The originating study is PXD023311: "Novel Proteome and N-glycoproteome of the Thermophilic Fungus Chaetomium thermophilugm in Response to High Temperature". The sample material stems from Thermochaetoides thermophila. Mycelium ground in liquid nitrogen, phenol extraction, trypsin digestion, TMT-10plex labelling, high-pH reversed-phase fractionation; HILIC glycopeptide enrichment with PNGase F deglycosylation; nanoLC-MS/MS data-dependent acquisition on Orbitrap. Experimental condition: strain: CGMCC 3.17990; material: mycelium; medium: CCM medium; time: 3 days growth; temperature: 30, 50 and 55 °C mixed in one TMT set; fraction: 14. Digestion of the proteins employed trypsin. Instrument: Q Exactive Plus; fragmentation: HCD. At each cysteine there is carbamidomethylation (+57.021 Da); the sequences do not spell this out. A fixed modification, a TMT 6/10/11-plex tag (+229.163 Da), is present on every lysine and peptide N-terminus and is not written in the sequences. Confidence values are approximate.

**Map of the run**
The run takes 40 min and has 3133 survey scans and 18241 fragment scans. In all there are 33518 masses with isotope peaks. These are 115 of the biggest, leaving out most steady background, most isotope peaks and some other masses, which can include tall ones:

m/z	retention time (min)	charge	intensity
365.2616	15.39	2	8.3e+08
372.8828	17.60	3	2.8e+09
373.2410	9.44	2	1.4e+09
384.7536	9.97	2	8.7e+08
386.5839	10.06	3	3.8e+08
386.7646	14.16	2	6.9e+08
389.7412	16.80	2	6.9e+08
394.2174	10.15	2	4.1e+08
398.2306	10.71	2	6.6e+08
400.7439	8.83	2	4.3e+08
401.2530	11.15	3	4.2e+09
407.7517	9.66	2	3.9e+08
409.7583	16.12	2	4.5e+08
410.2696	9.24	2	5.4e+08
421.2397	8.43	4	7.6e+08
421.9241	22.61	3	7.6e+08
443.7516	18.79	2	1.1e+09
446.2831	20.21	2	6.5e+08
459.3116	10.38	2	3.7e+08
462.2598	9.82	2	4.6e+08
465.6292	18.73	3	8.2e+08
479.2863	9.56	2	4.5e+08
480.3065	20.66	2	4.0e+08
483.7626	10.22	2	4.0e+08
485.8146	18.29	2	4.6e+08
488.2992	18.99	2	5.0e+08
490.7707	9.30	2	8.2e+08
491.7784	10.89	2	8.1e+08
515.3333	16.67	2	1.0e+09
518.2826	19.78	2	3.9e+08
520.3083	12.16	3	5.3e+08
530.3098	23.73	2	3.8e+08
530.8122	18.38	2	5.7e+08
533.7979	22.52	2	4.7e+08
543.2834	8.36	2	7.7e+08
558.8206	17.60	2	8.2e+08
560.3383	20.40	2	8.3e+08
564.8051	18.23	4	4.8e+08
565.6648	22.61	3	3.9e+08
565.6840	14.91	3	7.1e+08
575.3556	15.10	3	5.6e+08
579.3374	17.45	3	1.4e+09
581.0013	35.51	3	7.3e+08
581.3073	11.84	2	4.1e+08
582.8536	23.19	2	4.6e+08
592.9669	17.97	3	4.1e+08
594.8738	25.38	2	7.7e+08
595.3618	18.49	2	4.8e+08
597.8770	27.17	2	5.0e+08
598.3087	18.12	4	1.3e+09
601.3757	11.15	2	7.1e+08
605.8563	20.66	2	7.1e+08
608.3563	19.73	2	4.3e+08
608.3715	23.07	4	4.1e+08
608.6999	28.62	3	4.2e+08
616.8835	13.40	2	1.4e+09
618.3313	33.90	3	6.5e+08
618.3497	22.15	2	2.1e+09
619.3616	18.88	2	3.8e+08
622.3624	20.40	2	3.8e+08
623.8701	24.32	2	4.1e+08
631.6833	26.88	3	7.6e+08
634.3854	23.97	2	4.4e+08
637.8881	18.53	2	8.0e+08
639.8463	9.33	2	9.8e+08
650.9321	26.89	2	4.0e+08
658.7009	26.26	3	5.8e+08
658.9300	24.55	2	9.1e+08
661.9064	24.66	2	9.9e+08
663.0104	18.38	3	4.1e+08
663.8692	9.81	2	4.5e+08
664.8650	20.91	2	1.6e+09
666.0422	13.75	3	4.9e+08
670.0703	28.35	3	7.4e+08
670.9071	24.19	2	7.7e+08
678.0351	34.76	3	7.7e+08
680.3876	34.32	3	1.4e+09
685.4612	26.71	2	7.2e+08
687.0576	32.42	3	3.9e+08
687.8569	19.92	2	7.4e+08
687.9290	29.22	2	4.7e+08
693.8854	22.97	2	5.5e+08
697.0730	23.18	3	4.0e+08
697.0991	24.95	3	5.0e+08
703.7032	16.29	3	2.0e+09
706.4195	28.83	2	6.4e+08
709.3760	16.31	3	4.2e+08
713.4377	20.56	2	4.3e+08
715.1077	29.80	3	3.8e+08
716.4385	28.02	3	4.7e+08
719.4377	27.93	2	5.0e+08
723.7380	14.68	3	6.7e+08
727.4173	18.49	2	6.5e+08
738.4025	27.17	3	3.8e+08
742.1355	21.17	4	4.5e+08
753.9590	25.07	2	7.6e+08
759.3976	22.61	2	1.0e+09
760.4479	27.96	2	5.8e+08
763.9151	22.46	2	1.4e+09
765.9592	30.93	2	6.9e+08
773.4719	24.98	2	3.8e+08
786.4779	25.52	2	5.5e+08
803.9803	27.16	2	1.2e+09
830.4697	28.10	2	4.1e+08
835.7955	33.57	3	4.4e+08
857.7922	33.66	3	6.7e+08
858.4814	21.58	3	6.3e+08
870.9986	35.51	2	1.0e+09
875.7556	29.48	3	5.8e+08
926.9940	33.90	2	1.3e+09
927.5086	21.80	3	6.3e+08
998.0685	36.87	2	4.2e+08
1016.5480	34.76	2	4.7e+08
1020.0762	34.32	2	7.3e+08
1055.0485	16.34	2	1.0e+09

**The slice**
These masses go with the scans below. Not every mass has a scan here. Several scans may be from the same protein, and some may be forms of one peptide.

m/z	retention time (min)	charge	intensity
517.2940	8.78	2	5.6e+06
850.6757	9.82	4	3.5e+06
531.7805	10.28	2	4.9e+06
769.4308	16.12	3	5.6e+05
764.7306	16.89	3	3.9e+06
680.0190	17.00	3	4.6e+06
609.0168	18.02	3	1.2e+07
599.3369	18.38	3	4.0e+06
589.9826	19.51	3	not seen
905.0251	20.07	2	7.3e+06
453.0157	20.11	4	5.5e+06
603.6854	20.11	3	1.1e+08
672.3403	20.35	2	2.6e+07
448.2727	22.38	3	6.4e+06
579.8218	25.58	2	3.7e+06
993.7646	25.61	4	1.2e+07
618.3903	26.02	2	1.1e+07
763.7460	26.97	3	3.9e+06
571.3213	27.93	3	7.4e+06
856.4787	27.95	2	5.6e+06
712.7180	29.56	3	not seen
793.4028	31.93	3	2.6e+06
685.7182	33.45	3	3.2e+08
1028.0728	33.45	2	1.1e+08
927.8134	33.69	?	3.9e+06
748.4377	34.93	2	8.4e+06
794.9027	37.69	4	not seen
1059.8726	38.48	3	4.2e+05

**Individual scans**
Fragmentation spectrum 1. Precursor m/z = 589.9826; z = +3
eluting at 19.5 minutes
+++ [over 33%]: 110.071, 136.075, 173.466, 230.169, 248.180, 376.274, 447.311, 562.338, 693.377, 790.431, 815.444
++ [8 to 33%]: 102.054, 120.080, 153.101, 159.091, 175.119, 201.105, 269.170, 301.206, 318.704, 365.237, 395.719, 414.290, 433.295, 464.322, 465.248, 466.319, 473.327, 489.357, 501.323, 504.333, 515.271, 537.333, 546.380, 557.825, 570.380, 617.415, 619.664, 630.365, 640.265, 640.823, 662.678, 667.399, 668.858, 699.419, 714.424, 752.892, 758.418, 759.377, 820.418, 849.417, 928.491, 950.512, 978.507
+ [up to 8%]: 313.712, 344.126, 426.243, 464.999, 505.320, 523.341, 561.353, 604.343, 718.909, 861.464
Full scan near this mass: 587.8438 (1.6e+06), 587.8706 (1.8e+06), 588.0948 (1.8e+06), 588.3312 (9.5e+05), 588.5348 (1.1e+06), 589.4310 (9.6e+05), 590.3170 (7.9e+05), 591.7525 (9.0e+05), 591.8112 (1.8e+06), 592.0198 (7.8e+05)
Likeliest peptide: ALSEQGYPMDAK
Match probability: 99%
Peak identities: 102.054 imm E | 136.075 imm Y | 230.169 whole tag | 301.206 b1 | 344.126 PMD internal | 376.274 y1 | 395.719 y5(2+) | 414.290 b2 | 447.311 y2 | 473.327 a3 | 501.323 b3 | 562.338 y3 | 630.365 b4 | 693.377 y4 | 758.418 b5 | 790.431 y5 | 815.444 b6 | 950.512 a7 | 978.507 b7

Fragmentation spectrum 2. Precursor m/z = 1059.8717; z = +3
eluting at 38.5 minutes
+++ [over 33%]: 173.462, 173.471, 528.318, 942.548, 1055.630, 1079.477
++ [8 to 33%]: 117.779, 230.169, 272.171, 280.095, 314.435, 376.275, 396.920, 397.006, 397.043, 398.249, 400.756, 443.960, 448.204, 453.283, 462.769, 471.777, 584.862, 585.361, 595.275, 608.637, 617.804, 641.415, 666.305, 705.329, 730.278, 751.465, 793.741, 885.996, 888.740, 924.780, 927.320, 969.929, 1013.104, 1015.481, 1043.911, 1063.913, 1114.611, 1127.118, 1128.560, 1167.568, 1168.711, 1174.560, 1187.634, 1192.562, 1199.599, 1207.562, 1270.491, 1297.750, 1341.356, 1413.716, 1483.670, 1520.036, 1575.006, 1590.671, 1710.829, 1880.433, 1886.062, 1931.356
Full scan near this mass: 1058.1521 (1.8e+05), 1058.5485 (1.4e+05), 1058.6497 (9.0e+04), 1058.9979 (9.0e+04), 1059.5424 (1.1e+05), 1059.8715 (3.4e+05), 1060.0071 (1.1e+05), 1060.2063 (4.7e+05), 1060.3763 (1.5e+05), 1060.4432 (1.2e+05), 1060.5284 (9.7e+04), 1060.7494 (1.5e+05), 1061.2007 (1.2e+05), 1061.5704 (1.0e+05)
Likeliest peptide: VAQIATELLEMGADEIALGDTTGM[Oxidation]GTAPR with an M+1 precursor
Match probability: 90%
Peak identities: 230.169 whole tag | 272.171 y2 | 641.415 b4 | 705.329 y7 | 942.548 b7 | 1015.481 y11-64 | 1055.630 b8 | 1079.477 y11 | 1128.560 y12-64 | 1168.711 b9 | 1174.560 y12-18 | 1192.562 y12 | 1199.599 y13-64 | 1297.750 b10

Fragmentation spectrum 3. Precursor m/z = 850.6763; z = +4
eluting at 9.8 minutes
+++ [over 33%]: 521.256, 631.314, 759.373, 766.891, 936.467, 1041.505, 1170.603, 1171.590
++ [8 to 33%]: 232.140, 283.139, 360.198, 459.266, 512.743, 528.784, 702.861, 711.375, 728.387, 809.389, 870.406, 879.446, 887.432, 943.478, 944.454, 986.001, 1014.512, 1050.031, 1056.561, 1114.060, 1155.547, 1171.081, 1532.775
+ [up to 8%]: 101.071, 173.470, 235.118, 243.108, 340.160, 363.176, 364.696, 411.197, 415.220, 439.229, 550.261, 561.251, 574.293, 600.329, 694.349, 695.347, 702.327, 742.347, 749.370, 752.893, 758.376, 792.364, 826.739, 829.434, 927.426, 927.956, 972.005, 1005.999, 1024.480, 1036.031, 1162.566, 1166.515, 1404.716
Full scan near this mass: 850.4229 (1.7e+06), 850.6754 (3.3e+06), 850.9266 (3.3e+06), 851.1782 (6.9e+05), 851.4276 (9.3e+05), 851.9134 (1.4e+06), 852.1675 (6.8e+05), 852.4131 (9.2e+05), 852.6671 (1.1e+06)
Likeliest peptide: none found

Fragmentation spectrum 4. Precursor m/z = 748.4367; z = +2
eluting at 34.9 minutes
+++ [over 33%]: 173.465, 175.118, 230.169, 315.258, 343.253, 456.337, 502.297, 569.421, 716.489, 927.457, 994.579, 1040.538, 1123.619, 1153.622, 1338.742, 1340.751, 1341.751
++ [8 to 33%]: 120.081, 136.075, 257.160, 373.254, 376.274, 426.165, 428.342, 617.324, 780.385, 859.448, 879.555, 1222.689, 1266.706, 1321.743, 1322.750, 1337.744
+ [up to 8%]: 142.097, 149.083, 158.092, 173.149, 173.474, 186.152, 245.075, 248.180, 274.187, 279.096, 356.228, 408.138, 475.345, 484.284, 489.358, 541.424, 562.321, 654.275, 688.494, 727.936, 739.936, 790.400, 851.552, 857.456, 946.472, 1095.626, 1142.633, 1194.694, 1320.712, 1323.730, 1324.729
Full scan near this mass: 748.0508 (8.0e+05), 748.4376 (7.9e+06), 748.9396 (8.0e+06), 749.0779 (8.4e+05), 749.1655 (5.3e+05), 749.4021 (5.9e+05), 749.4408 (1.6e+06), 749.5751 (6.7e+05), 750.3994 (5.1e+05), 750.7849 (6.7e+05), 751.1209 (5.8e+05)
Likeliest peptide: LLLFYDEVVR
Match probability: 99%
Peak identities: 120.081 imm F | 136.075 imm Y | 158.092 y1-17 | 175.118 y1 | 230.169 whole tag | 245.075 DE internal | 257.160 y2-17 | 274.187 y2 | 279.096 YD internal | 315.258 a1 | 343.253 b1 | 356.228 y3-17 | 373.254 y3 | 408.138 YDE internal | 426.165 FYD internal | 428.342 a2 | 456.337 b2 | 484.284 y4-18 | 502.297 y4 | 541.424 a3 | 569.421 b3 | 617.324 y5 | 688.494 a4 | 716.489 b4 | 780.385 y6 | 851.552 a5 | 879.555 b5 | 927.457 y7 | 994.579 b6 | 1040.538 y8 | 1095.626 a7 | 1123.619 b7 | 1153.622 y9 | 1194.694 a8 | 1222.689 b8

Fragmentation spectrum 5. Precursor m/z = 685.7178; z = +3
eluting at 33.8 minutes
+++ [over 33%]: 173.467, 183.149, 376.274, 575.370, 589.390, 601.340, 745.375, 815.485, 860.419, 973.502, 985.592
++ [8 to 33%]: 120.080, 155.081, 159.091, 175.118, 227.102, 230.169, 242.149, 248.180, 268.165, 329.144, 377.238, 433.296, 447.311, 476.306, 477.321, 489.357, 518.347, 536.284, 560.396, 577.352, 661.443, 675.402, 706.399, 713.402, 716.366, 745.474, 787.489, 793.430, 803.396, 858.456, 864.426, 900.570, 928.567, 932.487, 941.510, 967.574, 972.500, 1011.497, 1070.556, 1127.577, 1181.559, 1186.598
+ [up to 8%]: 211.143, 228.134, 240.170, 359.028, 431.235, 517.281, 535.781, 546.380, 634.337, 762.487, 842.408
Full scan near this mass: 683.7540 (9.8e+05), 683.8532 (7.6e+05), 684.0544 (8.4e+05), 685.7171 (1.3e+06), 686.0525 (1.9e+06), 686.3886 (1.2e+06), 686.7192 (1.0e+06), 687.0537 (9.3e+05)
Likeliest peptide: FVLPELGPIGSN[Deamidated]GLANAR
Match probability: 99%
Peak identities: 120.080 imm F | 155.081 GP internal | 175.118 y1 | 183.149 LP-28 internal | 211.143 LP internal | 227.102 PE internal | 230.169 whole tag | 242.149 GLA internal | 268.165 LGP internal | 377.238 b1 | 431.235 y4 | 476.306 b2 | 535.781 y11(2+) | 589.390 b3 | 601.340 y6 | 716.366 y7 | 787.489 a5 | 803.396 y8 | 815.485 b5 | 842.408 y9-18 | 860.419 y9 | 900.570 a6 | 928.567 b6 | 967.574 b7-18 | 973.502 y10 | 985.592 b7 | 1070.556 y11 | 1127.577 y12

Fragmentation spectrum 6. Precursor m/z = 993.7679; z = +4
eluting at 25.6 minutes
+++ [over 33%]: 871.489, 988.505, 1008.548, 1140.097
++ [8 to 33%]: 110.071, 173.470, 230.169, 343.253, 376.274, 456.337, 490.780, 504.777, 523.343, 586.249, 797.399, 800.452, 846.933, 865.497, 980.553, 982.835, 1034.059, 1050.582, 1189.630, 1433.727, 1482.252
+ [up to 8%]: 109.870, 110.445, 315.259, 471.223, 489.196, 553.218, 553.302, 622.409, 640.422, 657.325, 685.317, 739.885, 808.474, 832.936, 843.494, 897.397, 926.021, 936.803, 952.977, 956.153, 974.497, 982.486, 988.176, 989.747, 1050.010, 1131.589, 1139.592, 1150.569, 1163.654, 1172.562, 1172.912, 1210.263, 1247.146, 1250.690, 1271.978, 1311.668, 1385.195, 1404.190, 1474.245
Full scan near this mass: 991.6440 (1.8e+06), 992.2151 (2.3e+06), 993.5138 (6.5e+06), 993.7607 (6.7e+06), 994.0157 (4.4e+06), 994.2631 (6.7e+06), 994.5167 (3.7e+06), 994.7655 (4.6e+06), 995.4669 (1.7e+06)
Likeliest peptide: ILPSCAHPPFEDVPDSEKNESLGQGGEVFK with an M+1 precursor
Match probability: 99%
Peak identities: 110.071 imm H | 230.169 whole tag | 315.259 a1 | 343.253 b1 | 376.274 y1 | 456.337 b2 | 471.223 PPFE internal | 489.196 PFED internal | 504.777 b7(2+) | 523.343 y2 | 553.218 PSCAH internal | 553.302 b8(2+) | 586.249 PPFED internal | 622.409 y3 | 640.422 b4 | 685.317 PPFEDV internal | 739.885 b11(2+) | 797.399 b12(2+) | 800.452 b5 | 808.474 y5 | 843.494 a6 | 846.933 b13(2+) | 865.497 y6 | 871.489 b6 | 926.021 y13(2+) | 936.803 b21(3+) | 952.977 b15(2+) | 956.153 y22(3+) | 974.497 b22(3+) | 980.553 a7 | 988.505 y23(3+) | 1008.548 b7 | 1034.059 y15(2+) | 1050.582 y8 | 1131.589 y17-17(2+) | 1140.097 y17(2+) | 1163.654 y9 | 1189.630 y18(2+) | 1210.263 y29(3+) | 1247.146 y19(2+) | 1250.690 y10 | 1311.668 y20(2+) | 1385.195 y21(2+) | 1433.727 y22(2+) | 1482.252 y23(2+)

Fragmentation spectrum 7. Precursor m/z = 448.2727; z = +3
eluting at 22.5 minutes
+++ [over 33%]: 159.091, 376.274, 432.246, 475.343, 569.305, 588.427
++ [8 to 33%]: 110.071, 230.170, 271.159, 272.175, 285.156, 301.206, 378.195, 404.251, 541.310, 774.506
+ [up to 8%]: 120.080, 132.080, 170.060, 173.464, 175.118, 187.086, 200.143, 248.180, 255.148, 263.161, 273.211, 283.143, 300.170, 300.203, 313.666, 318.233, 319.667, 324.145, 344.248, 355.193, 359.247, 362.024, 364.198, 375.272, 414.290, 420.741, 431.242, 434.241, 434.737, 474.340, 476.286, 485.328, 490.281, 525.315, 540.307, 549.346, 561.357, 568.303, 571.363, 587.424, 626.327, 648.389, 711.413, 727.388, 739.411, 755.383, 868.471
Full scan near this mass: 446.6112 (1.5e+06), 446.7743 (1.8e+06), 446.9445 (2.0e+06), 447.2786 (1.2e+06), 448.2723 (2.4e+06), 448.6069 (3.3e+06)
Likeliest peptide: AMHWLVK
Match probability: 99%
Peak identities: 110.071 imm H | 159.091 imm W | 230.170 whole tag | 272.175 WL-28 internal | 273.211 a1 | 285.156 b3(2+) | 300.170 WL internal | 301.206 b1 | 324.145 HW internal | 359.247 y1-17 | 376.274 y1 | 378.195 b4(2+) | 404.251 a2 | 432.246 b2 | 434.737 b5(2+) | 475.343 y2 | 541.310 a3 | 569.305 b3 | 588.427 y3 | 727.388 a4 | 755.383 b4 | 774.506 y4 | 868.471 b5

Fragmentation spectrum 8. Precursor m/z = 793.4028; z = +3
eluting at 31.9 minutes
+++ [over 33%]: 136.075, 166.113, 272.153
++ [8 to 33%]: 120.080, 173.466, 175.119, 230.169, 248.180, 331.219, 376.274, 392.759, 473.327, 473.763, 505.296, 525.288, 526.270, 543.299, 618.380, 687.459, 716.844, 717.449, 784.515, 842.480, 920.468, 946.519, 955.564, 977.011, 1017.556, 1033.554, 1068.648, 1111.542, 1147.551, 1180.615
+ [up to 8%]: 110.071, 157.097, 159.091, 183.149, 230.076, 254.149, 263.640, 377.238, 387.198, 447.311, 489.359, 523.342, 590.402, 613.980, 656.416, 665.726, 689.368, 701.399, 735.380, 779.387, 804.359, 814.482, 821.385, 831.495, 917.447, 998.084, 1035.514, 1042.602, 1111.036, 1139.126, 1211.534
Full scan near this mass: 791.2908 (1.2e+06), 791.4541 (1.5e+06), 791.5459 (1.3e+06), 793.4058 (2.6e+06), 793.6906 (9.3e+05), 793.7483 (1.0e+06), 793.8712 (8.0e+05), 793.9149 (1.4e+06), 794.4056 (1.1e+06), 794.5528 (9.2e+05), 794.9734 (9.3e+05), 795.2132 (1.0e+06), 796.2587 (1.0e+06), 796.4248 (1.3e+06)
Likeliest peptide: FQLVNDAYYTLYDPDRR
Match probability: 99%
Peak identities: 120.080 imm F | 136.075 imm Y | 166.113 y2(2+) | 175.119 y1 | 230.076 ND internal | 230.169 whole tag | 263.640 y4-17(2+) | 272.153 y4(2+) | 331.219 y2 | 377.238 b1 | 505.296 b2 | 525.288 y4-18 | 526.270 y4-17 | 543.299 y4 | 618.380 b3 | 716.844 y11(2+) | 717.449 b4 | 804.359 y6-17 | 821.385 y6 | 831.495 b5 | 917.447 y7-17 | 946.519 b6 | 1017.556 b7 | 1035.514 y8 | 1180.615 b8

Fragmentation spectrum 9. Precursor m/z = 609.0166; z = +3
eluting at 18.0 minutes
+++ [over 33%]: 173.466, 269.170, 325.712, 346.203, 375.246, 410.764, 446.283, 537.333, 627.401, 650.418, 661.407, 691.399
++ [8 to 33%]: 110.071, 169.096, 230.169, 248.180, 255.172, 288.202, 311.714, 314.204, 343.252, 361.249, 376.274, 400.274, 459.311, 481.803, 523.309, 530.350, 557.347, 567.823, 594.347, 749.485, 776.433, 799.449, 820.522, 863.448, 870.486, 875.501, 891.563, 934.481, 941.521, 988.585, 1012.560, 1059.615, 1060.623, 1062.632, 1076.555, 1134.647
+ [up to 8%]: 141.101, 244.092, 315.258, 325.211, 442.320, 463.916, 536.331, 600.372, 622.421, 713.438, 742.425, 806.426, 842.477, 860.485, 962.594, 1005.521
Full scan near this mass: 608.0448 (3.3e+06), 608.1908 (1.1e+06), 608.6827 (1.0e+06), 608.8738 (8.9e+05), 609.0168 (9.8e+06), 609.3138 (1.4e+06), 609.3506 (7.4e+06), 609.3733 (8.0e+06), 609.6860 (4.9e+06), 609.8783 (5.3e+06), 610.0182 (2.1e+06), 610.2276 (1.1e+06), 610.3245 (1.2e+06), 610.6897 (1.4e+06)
Likeliest peptide: GLHLVAAAGDPAM[Oxidation]K
Match probability: 99%
Peak identities: 110.071 imm H | 141.101 PA-28 internal | 169.096 PA internal | 230.169 whole tag | 244.092 AGD internal | 269.170 b3(2+) | 314.204 y4-64(2+) | 325.712 b4(2+) | 346.203 y4(2+) | 375.246 b5(2+) | 376.274 y1 | 400.274 b2 | 410.764 b6(2+) | 446.283 b7(2+) | 459.311 y2-64 | 481.803 b8(2+) | 523.309 y2 | 530.350 y3-64 | 537.333 b3 | 567.823 b10(2+) | 594.347 y3 | 622.421 a4 | 627.401 y4-64 | 650.418 b4 | 691.399 y4 | 742.425 y5-64 | 749.485 b5 | 799.449 y6-64 | 806.426 y5 | 820.522 b6 | 863.448 y6 | 870.486 y7-64 | 891.563 b7 | 934.481 y7 | 941.521 y8-64 | 962.594 b8 | 1005.521 y8 | 1012.560 y9-64 | 1076.555 y9 | 1134.647 b10
Another precursor seems to contribute: LVDGVEK (2+, m/z 609.38): 442.320 b2 | 557.347 b3 | 661.407 y4 | 713.438 b5 | 776.433 y5 | 842.477 b6 | 875.501 y6

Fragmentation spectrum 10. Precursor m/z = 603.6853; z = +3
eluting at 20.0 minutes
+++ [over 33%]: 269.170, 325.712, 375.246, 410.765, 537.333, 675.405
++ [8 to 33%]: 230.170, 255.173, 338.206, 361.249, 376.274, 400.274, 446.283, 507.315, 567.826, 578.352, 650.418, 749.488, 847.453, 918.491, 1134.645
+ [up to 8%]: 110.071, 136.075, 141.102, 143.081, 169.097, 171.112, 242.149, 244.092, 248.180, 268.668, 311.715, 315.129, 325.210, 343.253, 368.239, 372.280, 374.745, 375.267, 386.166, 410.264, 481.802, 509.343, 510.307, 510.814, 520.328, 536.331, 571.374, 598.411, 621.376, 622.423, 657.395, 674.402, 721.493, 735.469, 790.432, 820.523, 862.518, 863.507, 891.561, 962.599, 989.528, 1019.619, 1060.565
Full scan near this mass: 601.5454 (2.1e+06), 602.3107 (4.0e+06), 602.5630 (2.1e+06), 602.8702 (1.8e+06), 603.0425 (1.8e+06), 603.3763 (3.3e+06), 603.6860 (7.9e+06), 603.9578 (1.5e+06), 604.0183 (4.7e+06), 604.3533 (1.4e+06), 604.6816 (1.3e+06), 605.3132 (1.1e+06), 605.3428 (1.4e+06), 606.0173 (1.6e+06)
Against scan 9, the neutral mass is about 15.99 Da lighter. Recurring here: scan 9's b6(2+), b7, b7(2+), b8, b8(2+), b10, b10(2+) and y1. Moved by the same mass, divided by the ion's charge: scan 9's y2 to 507.315, y3 to 578.352, y4 to 675.405, y4(2+) to 338.206, y5 to 790.432.
Likeliest peptide: GLHLVAAAGDPAMK
Match probability: 99%
Peak identities: 110.071 imm H | 141.102 PA-28 internal | 143.081 AA internal | 169.097 PA internal | 171.112 VA internal | 230.170 whole tag | 242.149 VAA internal | 244.092 AGD internal | 269.170 b3(2+) | 315.129 AAGD internal | 325.712 b4(2+) | 338.206 y4(2+) | 372.280 a2 | 375.246 b5(2+) | 376.274 y1 | 400.274 b2 | 410.765 b6(2+) | 446.283 b7(2+) | 481.802 b8(2+) | 507.315 y2 | 509.343 a3 | 537.333 b3 | 567.826 b10(2+) | 578.352 y3 | 622.423 a4 | 650.418 b4 | 657.395 y4-18 | 675.405 y4 | 721.493 a5 | 749.488 b5 | 790.432 y5 | 820.523 b6 | 847.453 y6 | 891.561 b7 | 918.491 y7 | 962.599 b8 | 989.528 y8 | 1019.619 b9 | 1060.565 y9 | 1134.645 b10
Another precursor seems to contribute: IVVGHPLLQTGSK (3+, m/z 603.04): 520.328 y3 | 598.411 b4 | 621.376 y4 | 735.469 b5 | 862.518 y6

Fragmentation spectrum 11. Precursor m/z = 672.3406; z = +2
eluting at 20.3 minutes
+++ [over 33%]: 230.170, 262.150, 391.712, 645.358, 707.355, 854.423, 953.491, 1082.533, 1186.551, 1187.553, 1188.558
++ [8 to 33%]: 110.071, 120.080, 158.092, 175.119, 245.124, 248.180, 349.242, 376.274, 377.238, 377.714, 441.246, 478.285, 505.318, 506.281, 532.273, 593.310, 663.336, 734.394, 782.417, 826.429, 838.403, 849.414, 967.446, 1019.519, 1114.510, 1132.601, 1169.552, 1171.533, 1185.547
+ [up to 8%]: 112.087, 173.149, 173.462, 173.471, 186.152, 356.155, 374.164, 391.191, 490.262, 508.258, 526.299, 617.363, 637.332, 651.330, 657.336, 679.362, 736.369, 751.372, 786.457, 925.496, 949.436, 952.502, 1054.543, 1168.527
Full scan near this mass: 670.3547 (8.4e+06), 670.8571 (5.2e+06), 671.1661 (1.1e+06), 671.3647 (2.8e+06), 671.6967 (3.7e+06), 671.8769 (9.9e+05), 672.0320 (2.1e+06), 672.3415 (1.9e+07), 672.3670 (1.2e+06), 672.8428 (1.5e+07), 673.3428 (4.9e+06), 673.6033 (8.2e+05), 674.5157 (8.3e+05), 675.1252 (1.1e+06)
Likeliest peptide: FESNFVESR
Match probability: 99%
Peak identities: 112.087 imm R-17 | 120.080 imm F | 158.092 y1-17 | 175.119 y1 | 230.170 whole tag | 245.124 y2-17 | 262.150 y2 | 349.242 a1 | 374.164 y3-17 | 377.238 b1 | 391.191 y3 | 478.285 a2 | 490.262 y4 | 506.281 b2 | 593.310 b3 | 637.332 y5 | 663.336 precursor-18(2+) | 679.362 a4 | 707.355 b4 | 751.372 y6 | 826.429 a5 | 838.403 y7 | 854.423 b5 | 925.496 a6 | 949.436 y8-18 | 953.491 b6 | 967.446 y8 | 1054.543 a7 | 1082.533 b7

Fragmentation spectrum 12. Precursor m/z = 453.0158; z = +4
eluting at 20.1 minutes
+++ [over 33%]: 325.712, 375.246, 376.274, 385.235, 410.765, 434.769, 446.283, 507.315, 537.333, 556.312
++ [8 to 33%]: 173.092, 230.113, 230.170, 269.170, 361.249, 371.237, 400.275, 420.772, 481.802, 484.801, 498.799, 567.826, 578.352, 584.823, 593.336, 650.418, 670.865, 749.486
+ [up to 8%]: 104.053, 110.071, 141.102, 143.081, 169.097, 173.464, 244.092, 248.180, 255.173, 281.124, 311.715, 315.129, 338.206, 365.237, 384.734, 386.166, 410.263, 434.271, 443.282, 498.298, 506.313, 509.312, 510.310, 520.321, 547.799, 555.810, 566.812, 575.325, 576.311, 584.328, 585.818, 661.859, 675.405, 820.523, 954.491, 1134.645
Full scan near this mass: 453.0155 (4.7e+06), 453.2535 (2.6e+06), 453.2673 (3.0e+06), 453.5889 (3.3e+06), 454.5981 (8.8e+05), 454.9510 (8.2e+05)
The same neutral mass as scan 10, in a different charge state and at about the same time. The peaks in common include that scan's b8(2+), b10, b10(2+), y1, y2, y3, y4 and y4(2+).
Likeliest peptide: GLHLVAAAGDPAMK
Match probability: 99%
Peak identities: 104.053 imm M | 110.071 imm H | 141.102 PA-28 internal | 143.081 AA internal | 169.097 PA internal | 230.170 whole tag | 244.092 AGD internal | 269.170 b3(2+) | 315.129 AAGD internal | 325.712 b4(2+) | 338.206 y4(2+) | 375.246 b5(2+) | 376.274 y1 | 400.275 b2 | 410.765 b6(2+) | 446.283 b7(2+) | 481.802 b8(2+) | 507.315 y2 | 510.310 b9(2+) | 537.333 b3 | 567.826 b10(2+) | 578.352 y3 | 650.418 b4 | 675.405 y4 | 749.486 b5 | 820.523 b6 | 1134.645 b10

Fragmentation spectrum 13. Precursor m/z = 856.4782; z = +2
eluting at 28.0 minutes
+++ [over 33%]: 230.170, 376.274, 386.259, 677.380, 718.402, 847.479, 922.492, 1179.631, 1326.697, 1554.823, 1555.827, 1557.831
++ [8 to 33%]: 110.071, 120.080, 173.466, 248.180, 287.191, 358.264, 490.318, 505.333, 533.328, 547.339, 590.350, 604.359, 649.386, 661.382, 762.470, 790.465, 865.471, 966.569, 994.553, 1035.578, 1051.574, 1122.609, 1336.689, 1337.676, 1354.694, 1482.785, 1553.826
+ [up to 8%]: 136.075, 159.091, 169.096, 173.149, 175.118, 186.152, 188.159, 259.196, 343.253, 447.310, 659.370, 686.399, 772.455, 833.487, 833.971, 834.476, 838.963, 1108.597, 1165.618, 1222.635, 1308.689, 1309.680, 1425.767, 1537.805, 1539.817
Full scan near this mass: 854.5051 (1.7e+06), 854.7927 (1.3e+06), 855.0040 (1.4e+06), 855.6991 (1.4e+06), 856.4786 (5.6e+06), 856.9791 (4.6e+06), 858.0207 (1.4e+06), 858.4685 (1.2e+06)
Likeliest peptide: GVFGSLGFGGGGNK
Match probability: 99%
Peak identities: 120.080 imm F | 230.170 whole tag | 259.196 a1 | 287.191 b1 | 358.264 a2 | 376.274 y1 | 386.259 b2 | 490.318 y2 | 505.333 a3 | 533.328 b3 | 547.339 y3 | 590.350 b4 | 604.359 y4 | 649.386 a5 | 659.370 b5-18 | 661.382 y5 | 677.380 b5 | 718.402 y6 | 762.470 a6 | 772.455 b6-18 | 790.465 b6 | 847.479 b7 | 865.471 y7 | 922.492 y8 | 994.553 b8 | 1035.578 y9 | 1051.574 b9 | 1108.597 b10 | 1122.609 y10 | 1165.618 b11 | 1179.631 y11 | 1222.635 b12 | 1308.689 y12-18 | 1309.680 y12-17 | 1326.697 y12 | 1336.689 b13 | 1425.767 y13

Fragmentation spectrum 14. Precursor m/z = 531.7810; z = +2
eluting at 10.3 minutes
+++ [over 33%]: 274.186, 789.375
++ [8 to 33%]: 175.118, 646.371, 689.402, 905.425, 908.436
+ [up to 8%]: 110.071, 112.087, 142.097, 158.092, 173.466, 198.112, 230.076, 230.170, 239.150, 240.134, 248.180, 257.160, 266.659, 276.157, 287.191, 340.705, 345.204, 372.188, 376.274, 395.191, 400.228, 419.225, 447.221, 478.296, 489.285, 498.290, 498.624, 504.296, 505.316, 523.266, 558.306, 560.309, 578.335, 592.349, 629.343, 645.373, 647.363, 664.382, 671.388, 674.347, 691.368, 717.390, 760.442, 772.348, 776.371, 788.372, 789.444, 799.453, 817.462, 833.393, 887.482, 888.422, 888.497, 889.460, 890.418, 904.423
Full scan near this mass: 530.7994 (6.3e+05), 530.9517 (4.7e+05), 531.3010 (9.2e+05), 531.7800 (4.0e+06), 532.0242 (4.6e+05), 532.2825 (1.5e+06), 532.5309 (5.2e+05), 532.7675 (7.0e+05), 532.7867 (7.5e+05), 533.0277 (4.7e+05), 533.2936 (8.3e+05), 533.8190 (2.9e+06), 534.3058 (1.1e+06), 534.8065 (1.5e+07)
Likeliest peptide: GCINDVR
Match probability: 99%
Peak identities: 112.087 imm R-17 | 158.092 y1-17 | 175.118 y1 | 230.076 ND internal | 230.170 whole tag | 257.160 y2-17 | 274.186 y2 | 287.191 b1 | 372.188 y3-17 | 419.225 a2 | 447.221 b2 | 523.266 precursor-17(2+) | 560.309 b3 | 674.347 b4 | 772.348 b5-17 | 776.371 y6 | 789.375 b5

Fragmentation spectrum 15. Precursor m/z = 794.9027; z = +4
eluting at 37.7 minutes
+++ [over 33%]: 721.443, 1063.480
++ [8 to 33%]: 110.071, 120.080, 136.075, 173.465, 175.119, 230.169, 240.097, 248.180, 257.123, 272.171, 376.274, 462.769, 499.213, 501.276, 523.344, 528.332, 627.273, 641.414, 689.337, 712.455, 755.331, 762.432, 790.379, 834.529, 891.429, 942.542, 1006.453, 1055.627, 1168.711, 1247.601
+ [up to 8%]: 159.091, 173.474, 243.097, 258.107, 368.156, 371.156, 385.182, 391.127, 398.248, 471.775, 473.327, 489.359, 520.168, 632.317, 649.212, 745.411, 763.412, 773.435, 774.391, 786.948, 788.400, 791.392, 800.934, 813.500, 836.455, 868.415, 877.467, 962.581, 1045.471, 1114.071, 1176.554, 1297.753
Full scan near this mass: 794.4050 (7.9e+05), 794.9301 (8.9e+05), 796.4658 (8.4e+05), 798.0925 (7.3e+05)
Likeliest peptide: VAQIATELLEM[Oxidation]GADEIALGDTTGMGTAPR
Match probability: 99%
Peak identities: 175.119 y1 | 230.169 whole tag | 272.171 y2 | 391.127 M[Oxidation]GAD internal | 501.276 y5 | 528.332 b3 | 632.317 y6 | 641.414 b4 | 689.337 y7 | 712.455 b5 | 790.379 y8 | 813.500 b6 | 891.429 y9 | 942.542 b7 | 1006.453 y10 | 1045.471 y11-18 | 1055.627 b8 | 1063.480 y11 | 1168.711 b9 | 1176.554 y12 | 1247.601 y13 | 1297.753 b10

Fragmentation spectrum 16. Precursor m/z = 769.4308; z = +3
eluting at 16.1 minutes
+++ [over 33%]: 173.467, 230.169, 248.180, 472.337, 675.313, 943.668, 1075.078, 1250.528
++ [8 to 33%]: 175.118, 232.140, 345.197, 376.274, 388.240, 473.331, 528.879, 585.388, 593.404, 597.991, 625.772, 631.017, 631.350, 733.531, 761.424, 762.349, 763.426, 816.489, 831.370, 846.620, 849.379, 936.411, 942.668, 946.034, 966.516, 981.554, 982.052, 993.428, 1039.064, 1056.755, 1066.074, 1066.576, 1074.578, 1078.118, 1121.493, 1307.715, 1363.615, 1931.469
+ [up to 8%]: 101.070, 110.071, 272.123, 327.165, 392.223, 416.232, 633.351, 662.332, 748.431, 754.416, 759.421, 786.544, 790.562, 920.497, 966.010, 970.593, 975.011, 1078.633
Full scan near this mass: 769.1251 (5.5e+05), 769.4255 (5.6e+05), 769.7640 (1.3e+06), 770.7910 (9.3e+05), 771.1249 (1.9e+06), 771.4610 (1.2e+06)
Likeliest peptide: DASGDSSSGQELPIKK
Match probability: 99%
Peak identities: 101.070 imm Q | 230.169 whole tag | 345.197 b1 | 376.274 y1 | 388.240 a2 | 416.232 b2 | 472.337 y4(2+) | 528.879 y5(2+) | 593.404 y6(2+) | 631.017 y14(3+) | 631.350 y14(3+) M+1 | 675.313 b5 | 733.531 y2 | 762.349 b6 | 763.426 precursor-18(3+) | 816.489 y11(2+) | 831.370 b7-18 | 846.620 y3 | 849.379 b7 | 936.411 b8 | 943.668 y4 | 946.034 y14(2+) | 966.010 b15(2+) | 966.516 b15(2+) M+1 | 981.554 y15(2+) | 982.052 y15(2+) M+1 | 993.428 b9 | 1056.755 y5 | 1121.493 b10 | 1250.528 b11 | 1363.615 b12

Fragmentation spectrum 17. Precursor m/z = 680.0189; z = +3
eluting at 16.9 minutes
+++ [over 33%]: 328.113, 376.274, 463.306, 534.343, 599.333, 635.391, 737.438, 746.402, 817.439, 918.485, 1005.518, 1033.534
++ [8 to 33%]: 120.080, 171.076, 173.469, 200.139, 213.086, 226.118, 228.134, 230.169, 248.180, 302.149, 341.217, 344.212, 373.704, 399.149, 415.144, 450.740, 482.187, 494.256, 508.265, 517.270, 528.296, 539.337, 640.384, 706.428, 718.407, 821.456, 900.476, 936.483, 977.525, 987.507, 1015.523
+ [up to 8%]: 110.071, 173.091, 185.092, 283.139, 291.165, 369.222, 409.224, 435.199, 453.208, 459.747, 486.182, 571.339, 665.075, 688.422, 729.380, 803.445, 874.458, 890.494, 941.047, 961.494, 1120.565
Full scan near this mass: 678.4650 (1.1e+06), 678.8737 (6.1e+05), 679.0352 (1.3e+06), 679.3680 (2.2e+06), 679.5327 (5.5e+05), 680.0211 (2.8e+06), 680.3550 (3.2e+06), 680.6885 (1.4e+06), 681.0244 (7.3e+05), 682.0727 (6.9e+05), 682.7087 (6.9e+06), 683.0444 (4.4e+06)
Likeliest peptide: NPSAFATSPDDATASK
Match probability: 99%
Peak identities: 120.080 imm F | 173.091 AT internal | 185.092 PS internal | 213.086 PD internal | 230.169 whole tag | 328.113 PDD internal | 344.212 b1 | 376.274 y1 | 399.149 PDDA internal | 415.144 SPDD internal | 463.306 y2 | 508.265 y8-18(2+) | 517.270 y8(2+) | 528.296 b3 | 534.343 y3 | 571.339 a4 | 599.333 b4 | 635.391 y4 | 688.422 y5-18 | 706.428 y5 | 718.407 a5 | 729.380 b5-17 | 746.402 b5 | 803.445 y6-18 | 817.439 b6 | 821.456 y6 | 890.494 a7 | 900.476 b7-18 | 918.485 b7 | 936.483 y7 | 977.525 a8 | 987.507 b8-18 | 1005.518 b8 | 1015.523 y8-18 | 1033.534 y8 | 1120.565 y9

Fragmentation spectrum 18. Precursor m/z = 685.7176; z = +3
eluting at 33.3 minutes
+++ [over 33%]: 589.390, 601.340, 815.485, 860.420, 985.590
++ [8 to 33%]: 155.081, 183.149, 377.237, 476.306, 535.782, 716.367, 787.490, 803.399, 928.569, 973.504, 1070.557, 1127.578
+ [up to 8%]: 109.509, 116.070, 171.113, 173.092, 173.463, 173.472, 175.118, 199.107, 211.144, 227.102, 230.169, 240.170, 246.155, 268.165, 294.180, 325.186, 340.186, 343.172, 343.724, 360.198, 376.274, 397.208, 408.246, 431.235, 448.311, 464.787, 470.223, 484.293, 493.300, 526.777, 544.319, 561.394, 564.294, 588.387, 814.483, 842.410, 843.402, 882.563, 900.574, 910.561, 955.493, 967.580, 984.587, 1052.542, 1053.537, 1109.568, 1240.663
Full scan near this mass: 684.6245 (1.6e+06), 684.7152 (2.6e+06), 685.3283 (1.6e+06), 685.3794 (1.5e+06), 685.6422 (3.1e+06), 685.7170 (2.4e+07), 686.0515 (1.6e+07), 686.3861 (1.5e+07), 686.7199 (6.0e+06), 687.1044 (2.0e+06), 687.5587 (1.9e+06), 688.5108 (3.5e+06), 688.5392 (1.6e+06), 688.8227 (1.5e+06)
The same precursor as scan 5. The peaks in common include scan 5's y6, y7, y8, y9, y10, y11, y11(2+) and y12.
Likeliest peptide: FVLPELGPIGSN[Deamidated]GLANAR
Match probability: 99%
Peak identities: 155.081 GP internal | 171.113 LG internal | 175.118 y1 | 183.149 LP-28 internal | 199.107 PE-28 internal | 211.144 LP internal | 227.102 PE internal | 230.169 whole tag | 246.155 y2 | 268.165 LGP internal | 325.186 GPIG internal | 340.186 LPE internal | 343.172 y3-17 | 360.198 y3 | 377.237 b1 | 397.208 PELG internal | 431.235 y4 | 448.311 a2 | 470.223 PIGSN[Deamidated] internal | 476.306 b2 | 526.777 y11-18(2+) | 535.782 y11(2+) | 544.319 y5 | 561.394 a3 | 564.294 y12(2+) | 589.390 b3 | 601.340 y6 | 716.367 y7 | 787.490 a5 | 803.399 y8 | 815.485 b5 | 842.410 y9-18 | 843.402 y9-17 | 860.420 y9 | 900.574 a6 | 910.561 b6-18 | 928.569 b6 | 955.493 y10-18 | 967.580 b7-18 | 973.504 y10 | 985.590 b7 | 1052.542 y11-18 | 1053.537 y11-17 | 1070.557 y11 | 1109.568 y12-18 | 1127.578 y12 | 1240.663 y13

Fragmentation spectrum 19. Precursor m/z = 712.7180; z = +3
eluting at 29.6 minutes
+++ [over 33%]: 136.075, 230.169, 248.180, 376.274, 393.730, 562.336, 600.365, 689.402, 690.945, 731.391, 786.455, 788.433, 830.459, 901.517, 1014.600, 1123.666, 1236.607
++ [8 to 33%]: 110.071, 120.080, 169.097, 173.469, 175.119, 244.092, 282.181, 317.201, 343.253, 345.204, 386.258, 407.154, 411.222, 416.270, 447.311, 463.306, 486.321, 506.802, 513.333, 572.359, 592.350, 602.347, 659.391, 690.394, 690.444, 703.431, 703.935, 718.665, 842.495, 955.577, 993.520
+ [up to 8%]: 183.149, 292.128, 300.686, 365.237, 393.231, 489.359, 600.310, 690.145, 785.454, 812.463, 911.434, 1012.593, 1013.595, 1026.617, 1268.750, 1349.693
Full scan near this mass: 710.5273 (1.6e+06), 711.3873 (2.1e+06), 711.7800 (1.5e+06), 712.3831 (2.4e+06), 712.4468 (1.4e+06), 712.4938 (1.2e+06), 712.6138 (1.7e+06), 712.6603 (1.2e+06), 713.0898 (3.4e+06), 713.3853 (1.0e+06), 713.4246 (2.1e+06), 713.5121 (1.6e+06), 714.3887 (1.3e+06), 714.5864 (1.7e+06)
Likeliest peptide: SVWEVYQDLPPESK with an M+1 precursor
Match probability: 99%
Peak identities: 136.075 imm Y | 230.169 whole tag | 244.092 QD internal | 292.128 YQ internal | 317.201 b1 | 345.204 y4(2+) | 376.274 y1 | 393.730 y5(2+) | 407.154 YQD internal | 416.270 b2 | 463.306 y2 | 592.350 y3 | 602.347 b3 | 689.402 y4 | 731.391 b4 | 786.455 y5 | 830.459 b5 | 993.520 b6 | 1236.607 b8 | 1349.693 b9

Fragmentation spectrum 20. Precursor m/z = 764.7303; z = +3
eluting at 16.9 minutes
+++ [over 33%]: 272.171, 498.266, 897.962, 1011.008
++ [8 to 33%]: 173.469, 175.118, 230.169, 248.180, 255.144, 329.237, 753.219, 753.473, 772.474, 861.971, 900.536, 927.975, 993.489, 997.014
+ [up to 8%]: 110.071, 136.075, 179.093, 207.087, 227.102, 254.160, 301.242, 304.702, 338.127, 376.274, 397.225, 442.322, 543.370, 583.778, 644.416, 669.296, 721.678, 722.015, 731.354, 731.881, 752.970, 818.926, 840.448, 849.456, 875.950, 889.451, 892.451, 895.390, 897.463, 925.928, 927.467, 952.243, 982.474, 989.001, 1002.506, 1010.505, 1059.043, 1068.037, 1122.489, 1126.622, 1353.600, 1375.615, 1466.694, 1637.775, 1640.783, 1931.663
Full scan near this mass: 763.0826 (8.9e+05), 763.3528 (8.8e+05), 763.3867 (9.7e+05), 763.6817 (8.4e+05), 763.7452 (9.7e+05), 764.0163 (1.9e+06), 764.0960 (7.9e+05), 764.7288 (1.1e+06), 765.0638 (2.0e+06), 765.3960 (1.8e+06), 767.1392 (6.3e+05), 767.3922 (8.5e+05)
Likeliest peptide: VLTTQQPEYAYRDPEPR
Match probability: 99%
Peak identities: 136.075 imm Y | 175.118 y1 | 227.102 PE internal | 230.169 whole tag | 254.160 y2-18 | 255.144 y2-17 | 272.171 y2 | 301.242 a1 | 329.237 b1 | 442.322 b2 | 498.266 y4 | 543.370 b3 | 583.778 y9(2+) | 644.416 b4 | 772.474 b5 | 840.448 b12(2+) | 889.451 b13-17(2+) | 897.962 b13(2+) | 900.536 b6 | 925.928 y15(2+) | 982.474 y16(2+) | 1011.008 b15(2+) | 1126.622 b8 | 1375.615 y11-17

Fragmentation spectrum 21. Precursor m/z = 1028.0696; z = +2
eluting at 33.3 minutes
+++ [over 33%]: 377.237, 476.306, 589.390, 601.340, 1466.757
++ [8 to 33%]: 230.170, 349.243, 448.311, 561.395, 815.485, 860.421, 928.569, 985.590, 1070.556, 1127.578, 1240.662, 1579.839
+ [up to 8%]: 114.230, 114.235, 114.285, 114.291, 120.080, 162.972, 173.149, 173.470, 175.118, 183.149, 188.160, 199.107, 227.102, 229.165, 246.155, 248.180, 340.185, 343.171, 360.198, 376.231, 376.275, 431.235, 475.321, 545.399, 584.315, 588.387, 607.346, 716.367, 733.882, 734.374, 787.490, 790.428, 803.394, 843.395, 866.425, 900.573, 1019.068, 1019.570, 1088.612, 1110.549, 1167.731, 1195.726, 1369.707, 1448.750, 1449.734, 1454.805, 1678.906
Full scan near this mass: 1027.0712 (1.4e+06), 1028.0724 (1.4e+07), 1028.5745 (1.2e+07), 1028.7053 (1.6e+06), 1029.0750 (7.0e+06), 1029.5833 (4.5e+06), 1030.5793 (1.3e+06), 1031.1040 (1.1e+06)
Same neutral mass as scan 18, in a different charge state and at about the same time. The peaks in common include scan 18's y4, y6, y7, y8, y9, y11, y12 and y13.
Likeliest peptide: FVLPELGPIGSN[Deamidated]GLANAR
Match probability: 99%
Peak identities: 120.080 imm F | 175.118 y1 | 199.107 PE-28 internal | 227.102 PE internal | 230.170 whole tag | 246.155 y2 | 340.185 LPE internal | 343.171 y3-17 | 349.243 a1 | 360.198 y3 | 377.237 b1 | 431.235 y4 | 448.311 a2 | 476.306 b2 | 561.395 a3 | 584.315 y6-17 | 589.390 b3 | 601.340 y6 | 607.346 PELGPI internal | 716.367 y7 | 733.882 y15(2+) | 787.490 a5 | 790.428 y16(2+) | 803.394 y8 | 815.485 b5 | 843.395 y9-17 | 860.421 y9 | 900.573 a6 | 928.569 b6 | 985.590 b7 | 1019.068 precursor-18(2+) | 1019.570 precursor-18(2+) M+1 | 1070.556 y11 | 1110.549 y12-17 | 1127.578 y12 | 1167.731 a9 | 1195.726 b9 | 1240.662 y13 | 1369.707 y14 | 1448.750 y15-18 | 1449.734 y15-17 | 1454.805 b12 | 1466.757 y15 | 1579.839 y16 | 1678.906 y17

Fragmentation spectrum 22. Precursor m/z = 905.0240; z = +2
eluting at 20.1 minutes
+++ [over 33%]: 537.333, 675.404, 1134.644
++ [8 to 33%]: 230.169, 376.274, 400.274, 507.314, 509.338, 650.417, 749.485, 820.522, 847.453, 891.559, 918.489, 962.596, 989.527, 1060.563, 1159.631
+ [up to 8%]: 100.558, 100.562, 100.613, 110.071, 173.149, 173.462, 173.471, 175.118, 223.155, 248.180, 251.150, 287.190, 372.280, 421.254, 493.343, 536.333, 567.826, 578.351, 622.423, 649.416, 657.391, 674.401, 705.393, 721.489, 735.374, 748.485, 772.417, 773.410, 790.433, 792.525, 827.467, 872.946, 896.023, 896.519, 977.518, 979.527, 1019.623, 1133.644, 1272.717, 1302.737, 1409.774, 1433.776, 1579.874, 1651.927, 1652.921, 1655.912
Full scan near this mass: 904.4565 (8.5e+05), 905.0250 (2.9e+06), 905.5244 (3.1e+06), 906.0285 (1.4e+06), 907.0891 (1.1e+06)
Same neutral mass as scan 10, in a different charge state and at about the same time. The peaks in common include that scan's y2, y3, y4, y5, y6, y7, y8 and y9.
Likeliest peptide: GLHLVAAAGDPAMK
Match probability: 99%
Peak identities: 110.071 imm H | 223.155 LH-28 internal | 230.169 whole tag | 251.150 LH internal | 287.190 b1 | 372.280 a2 | 376.274 y1 | 400.274 b2 | 421.254 HLVA internal | 507.314 y2 | 509.338 a3 | 537.333 b3 | 567.826 b10(2+) | 578.351 y3 | 622.423 a4 | 650.417 b4 | 657.391 y4-18 | 675.404 y4 | 705.393 y12(2+) | 721.489 a5 | 749.485 b5 | 772.417 y5-18 | 773.410 y5-17 | 790.433 y5 | 792.525 a6 | 820.522 b6 | 847.453 y6 | 891.559 b7 | 896.023 precursor-18(2+) | 896.519 precursor-17(2+) | 918.489 y7 | 962.596 b8 | 989.527 y8 | 1019.623 b9 | 1060.563 y9 | 1134.644 b10 | 1159.631 y10 | 1272.717 y11 | 1302.737 b12 | 1409.774 y12 | 1433.776 b13

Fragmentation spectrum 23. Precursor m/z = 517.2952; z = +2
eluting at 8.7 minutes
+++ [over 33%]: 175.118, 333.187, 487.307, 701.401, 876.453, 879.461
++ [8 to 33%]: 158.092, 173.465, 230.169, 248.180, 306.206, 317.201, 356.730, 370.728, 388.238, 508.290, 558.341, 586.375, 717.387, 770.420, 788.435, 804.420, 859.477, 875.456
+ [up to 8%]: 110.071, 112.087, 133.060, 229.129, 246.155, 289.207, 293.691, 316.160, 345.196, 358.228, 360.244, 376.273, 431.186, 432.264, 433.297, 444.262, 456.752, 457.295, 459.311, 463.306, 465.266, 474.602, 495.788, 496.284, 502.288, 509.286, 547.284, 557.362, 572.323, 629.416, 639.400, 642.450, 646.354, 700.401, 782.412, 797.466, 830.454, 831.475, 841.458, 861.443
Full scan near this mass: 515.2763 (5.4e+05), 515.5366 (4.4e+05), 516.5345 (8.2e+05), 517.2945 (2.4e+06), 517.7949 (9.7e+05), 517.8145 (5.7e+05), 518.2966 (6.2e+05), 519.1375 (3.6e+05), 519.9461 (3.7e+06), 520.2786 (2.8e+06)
Likeliest peptide: SAVVDSAR
Match probability: 99%
Peak identities: 112.087 imm R-17 | 158.092 y1-17 | 175.118 y1 | 229.129 y2-17 | 230.169 whole tag | 246.155 y2 | 289.207 a1 | 316.160 y3-17 | 317.201 b1 | 333.187 y3 | 360.244 a2 | 388.238 b2 | 431.186 y4-17 | 459.311 a3 | 487.307 b3 | 508.290 precursor-18(2+) | 547.284 y5 | 586.375 b4 | 646.354 y6 | 701.401 b5 | 717.387 y7 | 770.420 b6-18 | 788.435 b6 | 831.475 a7 | 841.458 b7-18 | 859.477 b7

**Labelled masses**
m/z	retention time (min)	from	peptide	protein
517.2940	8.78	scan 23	SAVVDSAR	Uncharacterized protein (G0S8E2)
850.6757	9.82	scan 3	unlabelled	-
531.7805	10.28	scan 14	GCINDVR	Peptidase C14 caspase domain-containing protein (G0SB27)
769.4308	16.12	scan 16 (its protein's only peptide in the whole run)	DASGDSSSGQELPIKK	Putative K(+)/H(+) antiporter protein (G0SA69) (rests on one peptide)
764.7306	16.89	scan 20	VLTTQQPEYAYRDPEPR	Uncharacterized protein (G0S8E2)
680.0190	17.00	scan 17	NPSAFATSPDDATASK	hydroxymethylglutaryl-CoA lyase (G0S221)
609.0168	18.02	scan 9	GLHLVAAAGDPAM[Oxidation]K	homogentisate 1,2-dioxygenase (G0S946)
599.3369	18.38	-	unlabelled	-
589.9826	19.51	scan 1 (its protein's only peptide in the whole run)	ALSEQGYPMDAK	Putative cleavage and polyadenylation protein (G0SHT0) (rests on one peptide)
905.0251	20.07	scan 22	GLHLVAAAGDPAMK	homogentisate 1,2-dioxygenase (G0S946)
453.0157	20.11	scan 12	GLHLVAAAGDPAMK	homogentisate 1,2-dioxygenase (G0S946)
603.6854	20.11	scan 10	GLHLVAAAGDPAMK	homogentisate 1,2-dioxygenase (G0S946)
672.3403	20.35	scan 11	FESNFVESR	Putative vacuolar protein sorting-associated protein (G0SH11)
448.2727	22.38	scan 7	AMHWLVK	Peptidase C14 caspase domain-containing protein (G0SB27)
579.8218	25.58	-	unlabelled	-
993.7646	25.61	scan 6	ILPSCAHPPFEDVPDSEKNESLGQGGEVFK with an M+1 precursor	homogentisate 1,2-dioxygenase (G0S946)
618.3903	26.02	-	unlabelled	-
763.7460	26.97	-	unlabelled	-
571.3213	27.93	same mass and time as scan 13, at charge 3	GVFGSLGFGGGGNK	Putative vacuolar protein sorting-associated protein (G0SH11)
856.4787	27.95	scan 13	GVFGSLGFGGGGNK	Putative vacuolar protein sorting-associated protein (G0SH11)
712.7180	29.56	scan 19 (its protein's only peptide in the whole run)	SVWEVYQDLPPESK with an M+1 precursor	J domain-containing protein (G0SD81) (rests on one peptide)
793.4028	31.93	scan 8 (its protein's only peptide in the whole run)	FQLVNDAYYTLYDPDRR	J domain-containing protein (G0SD81) (rests on one peptide)
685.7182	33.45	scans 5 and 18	FVLPELGPIGSN[Deamidated]GLANAR	homogentisate 1,2-dioxygenase (G0S946)
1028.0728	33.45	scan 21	FVLPELGPIGSN[Deamidated]GLANAR	homogentisate 1,2-dioxygenase (G0S946)
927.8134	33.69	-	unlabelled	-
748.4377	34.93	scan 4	LLLFYDEVVR	Uncharacterized protein (G0S8E2)
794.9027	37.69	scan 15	VAQIATELLEM[Oxidation]GADEIALGDTTGMGTAPR	hydroxymethylglutaryl-CoA lyase (G0S221)
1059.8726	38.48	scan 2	VAQIATELLEMGADEIALGDTTGM[Oxidation]GTAPR with an M+1 precursor	hydroxymethylglutaryl-CoA lyase (G0S221)

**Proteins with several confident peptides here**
- Scans 2, 15 and 17: 2 peptides of hydroxymethylglutaryl-CoA lyase (CTHT_0015700, G0S221, Chaetomium thermophilum). These scans cover residues 160-175 and 247-275 of its 398 residues.
- Scans 4, 20 and 23: 3 peptides of Uncharacterized protein (CTHT_0029570, G0S8E2, Chaetomium thermophilum). These scans cover residues 52-61, 119-126 and 698-714 of its 950 residues.
- Scans 5, 6, 9, 10, 12, 18, 21 and 22: 3 peptides of homogentisate 1,2-dioxygenase (CTHT_0044520, G0S946, Chaetomium thermophilum). These scans cover residues 70-99, 125-138 and 222-239 of its 471 residues.
- Scans 7 and 14: 2 peptides of Peptidase C14 caspase domain-containing protein (CTHT_0048660, G0SB27, Chaetomium thermophilum). These scans cover residues 215-221 and 260-266 of its 492 residues.
- Scans 8 and 19: 2 peptides of J domain-containing protein (CTHT_0059270, G0SD81, Chaetomium thermophilum). These scans cover residues 56-72 and 227-240 of its 258 residues.
- Scans 11 and 13: 2 peptides of Putative vacuolar protein sorting-associated protein (CTHT_0068290, G0SH11, Chaetomium thermophilum). These scans cover residues 260-268 and 319-332 of its 589 residues.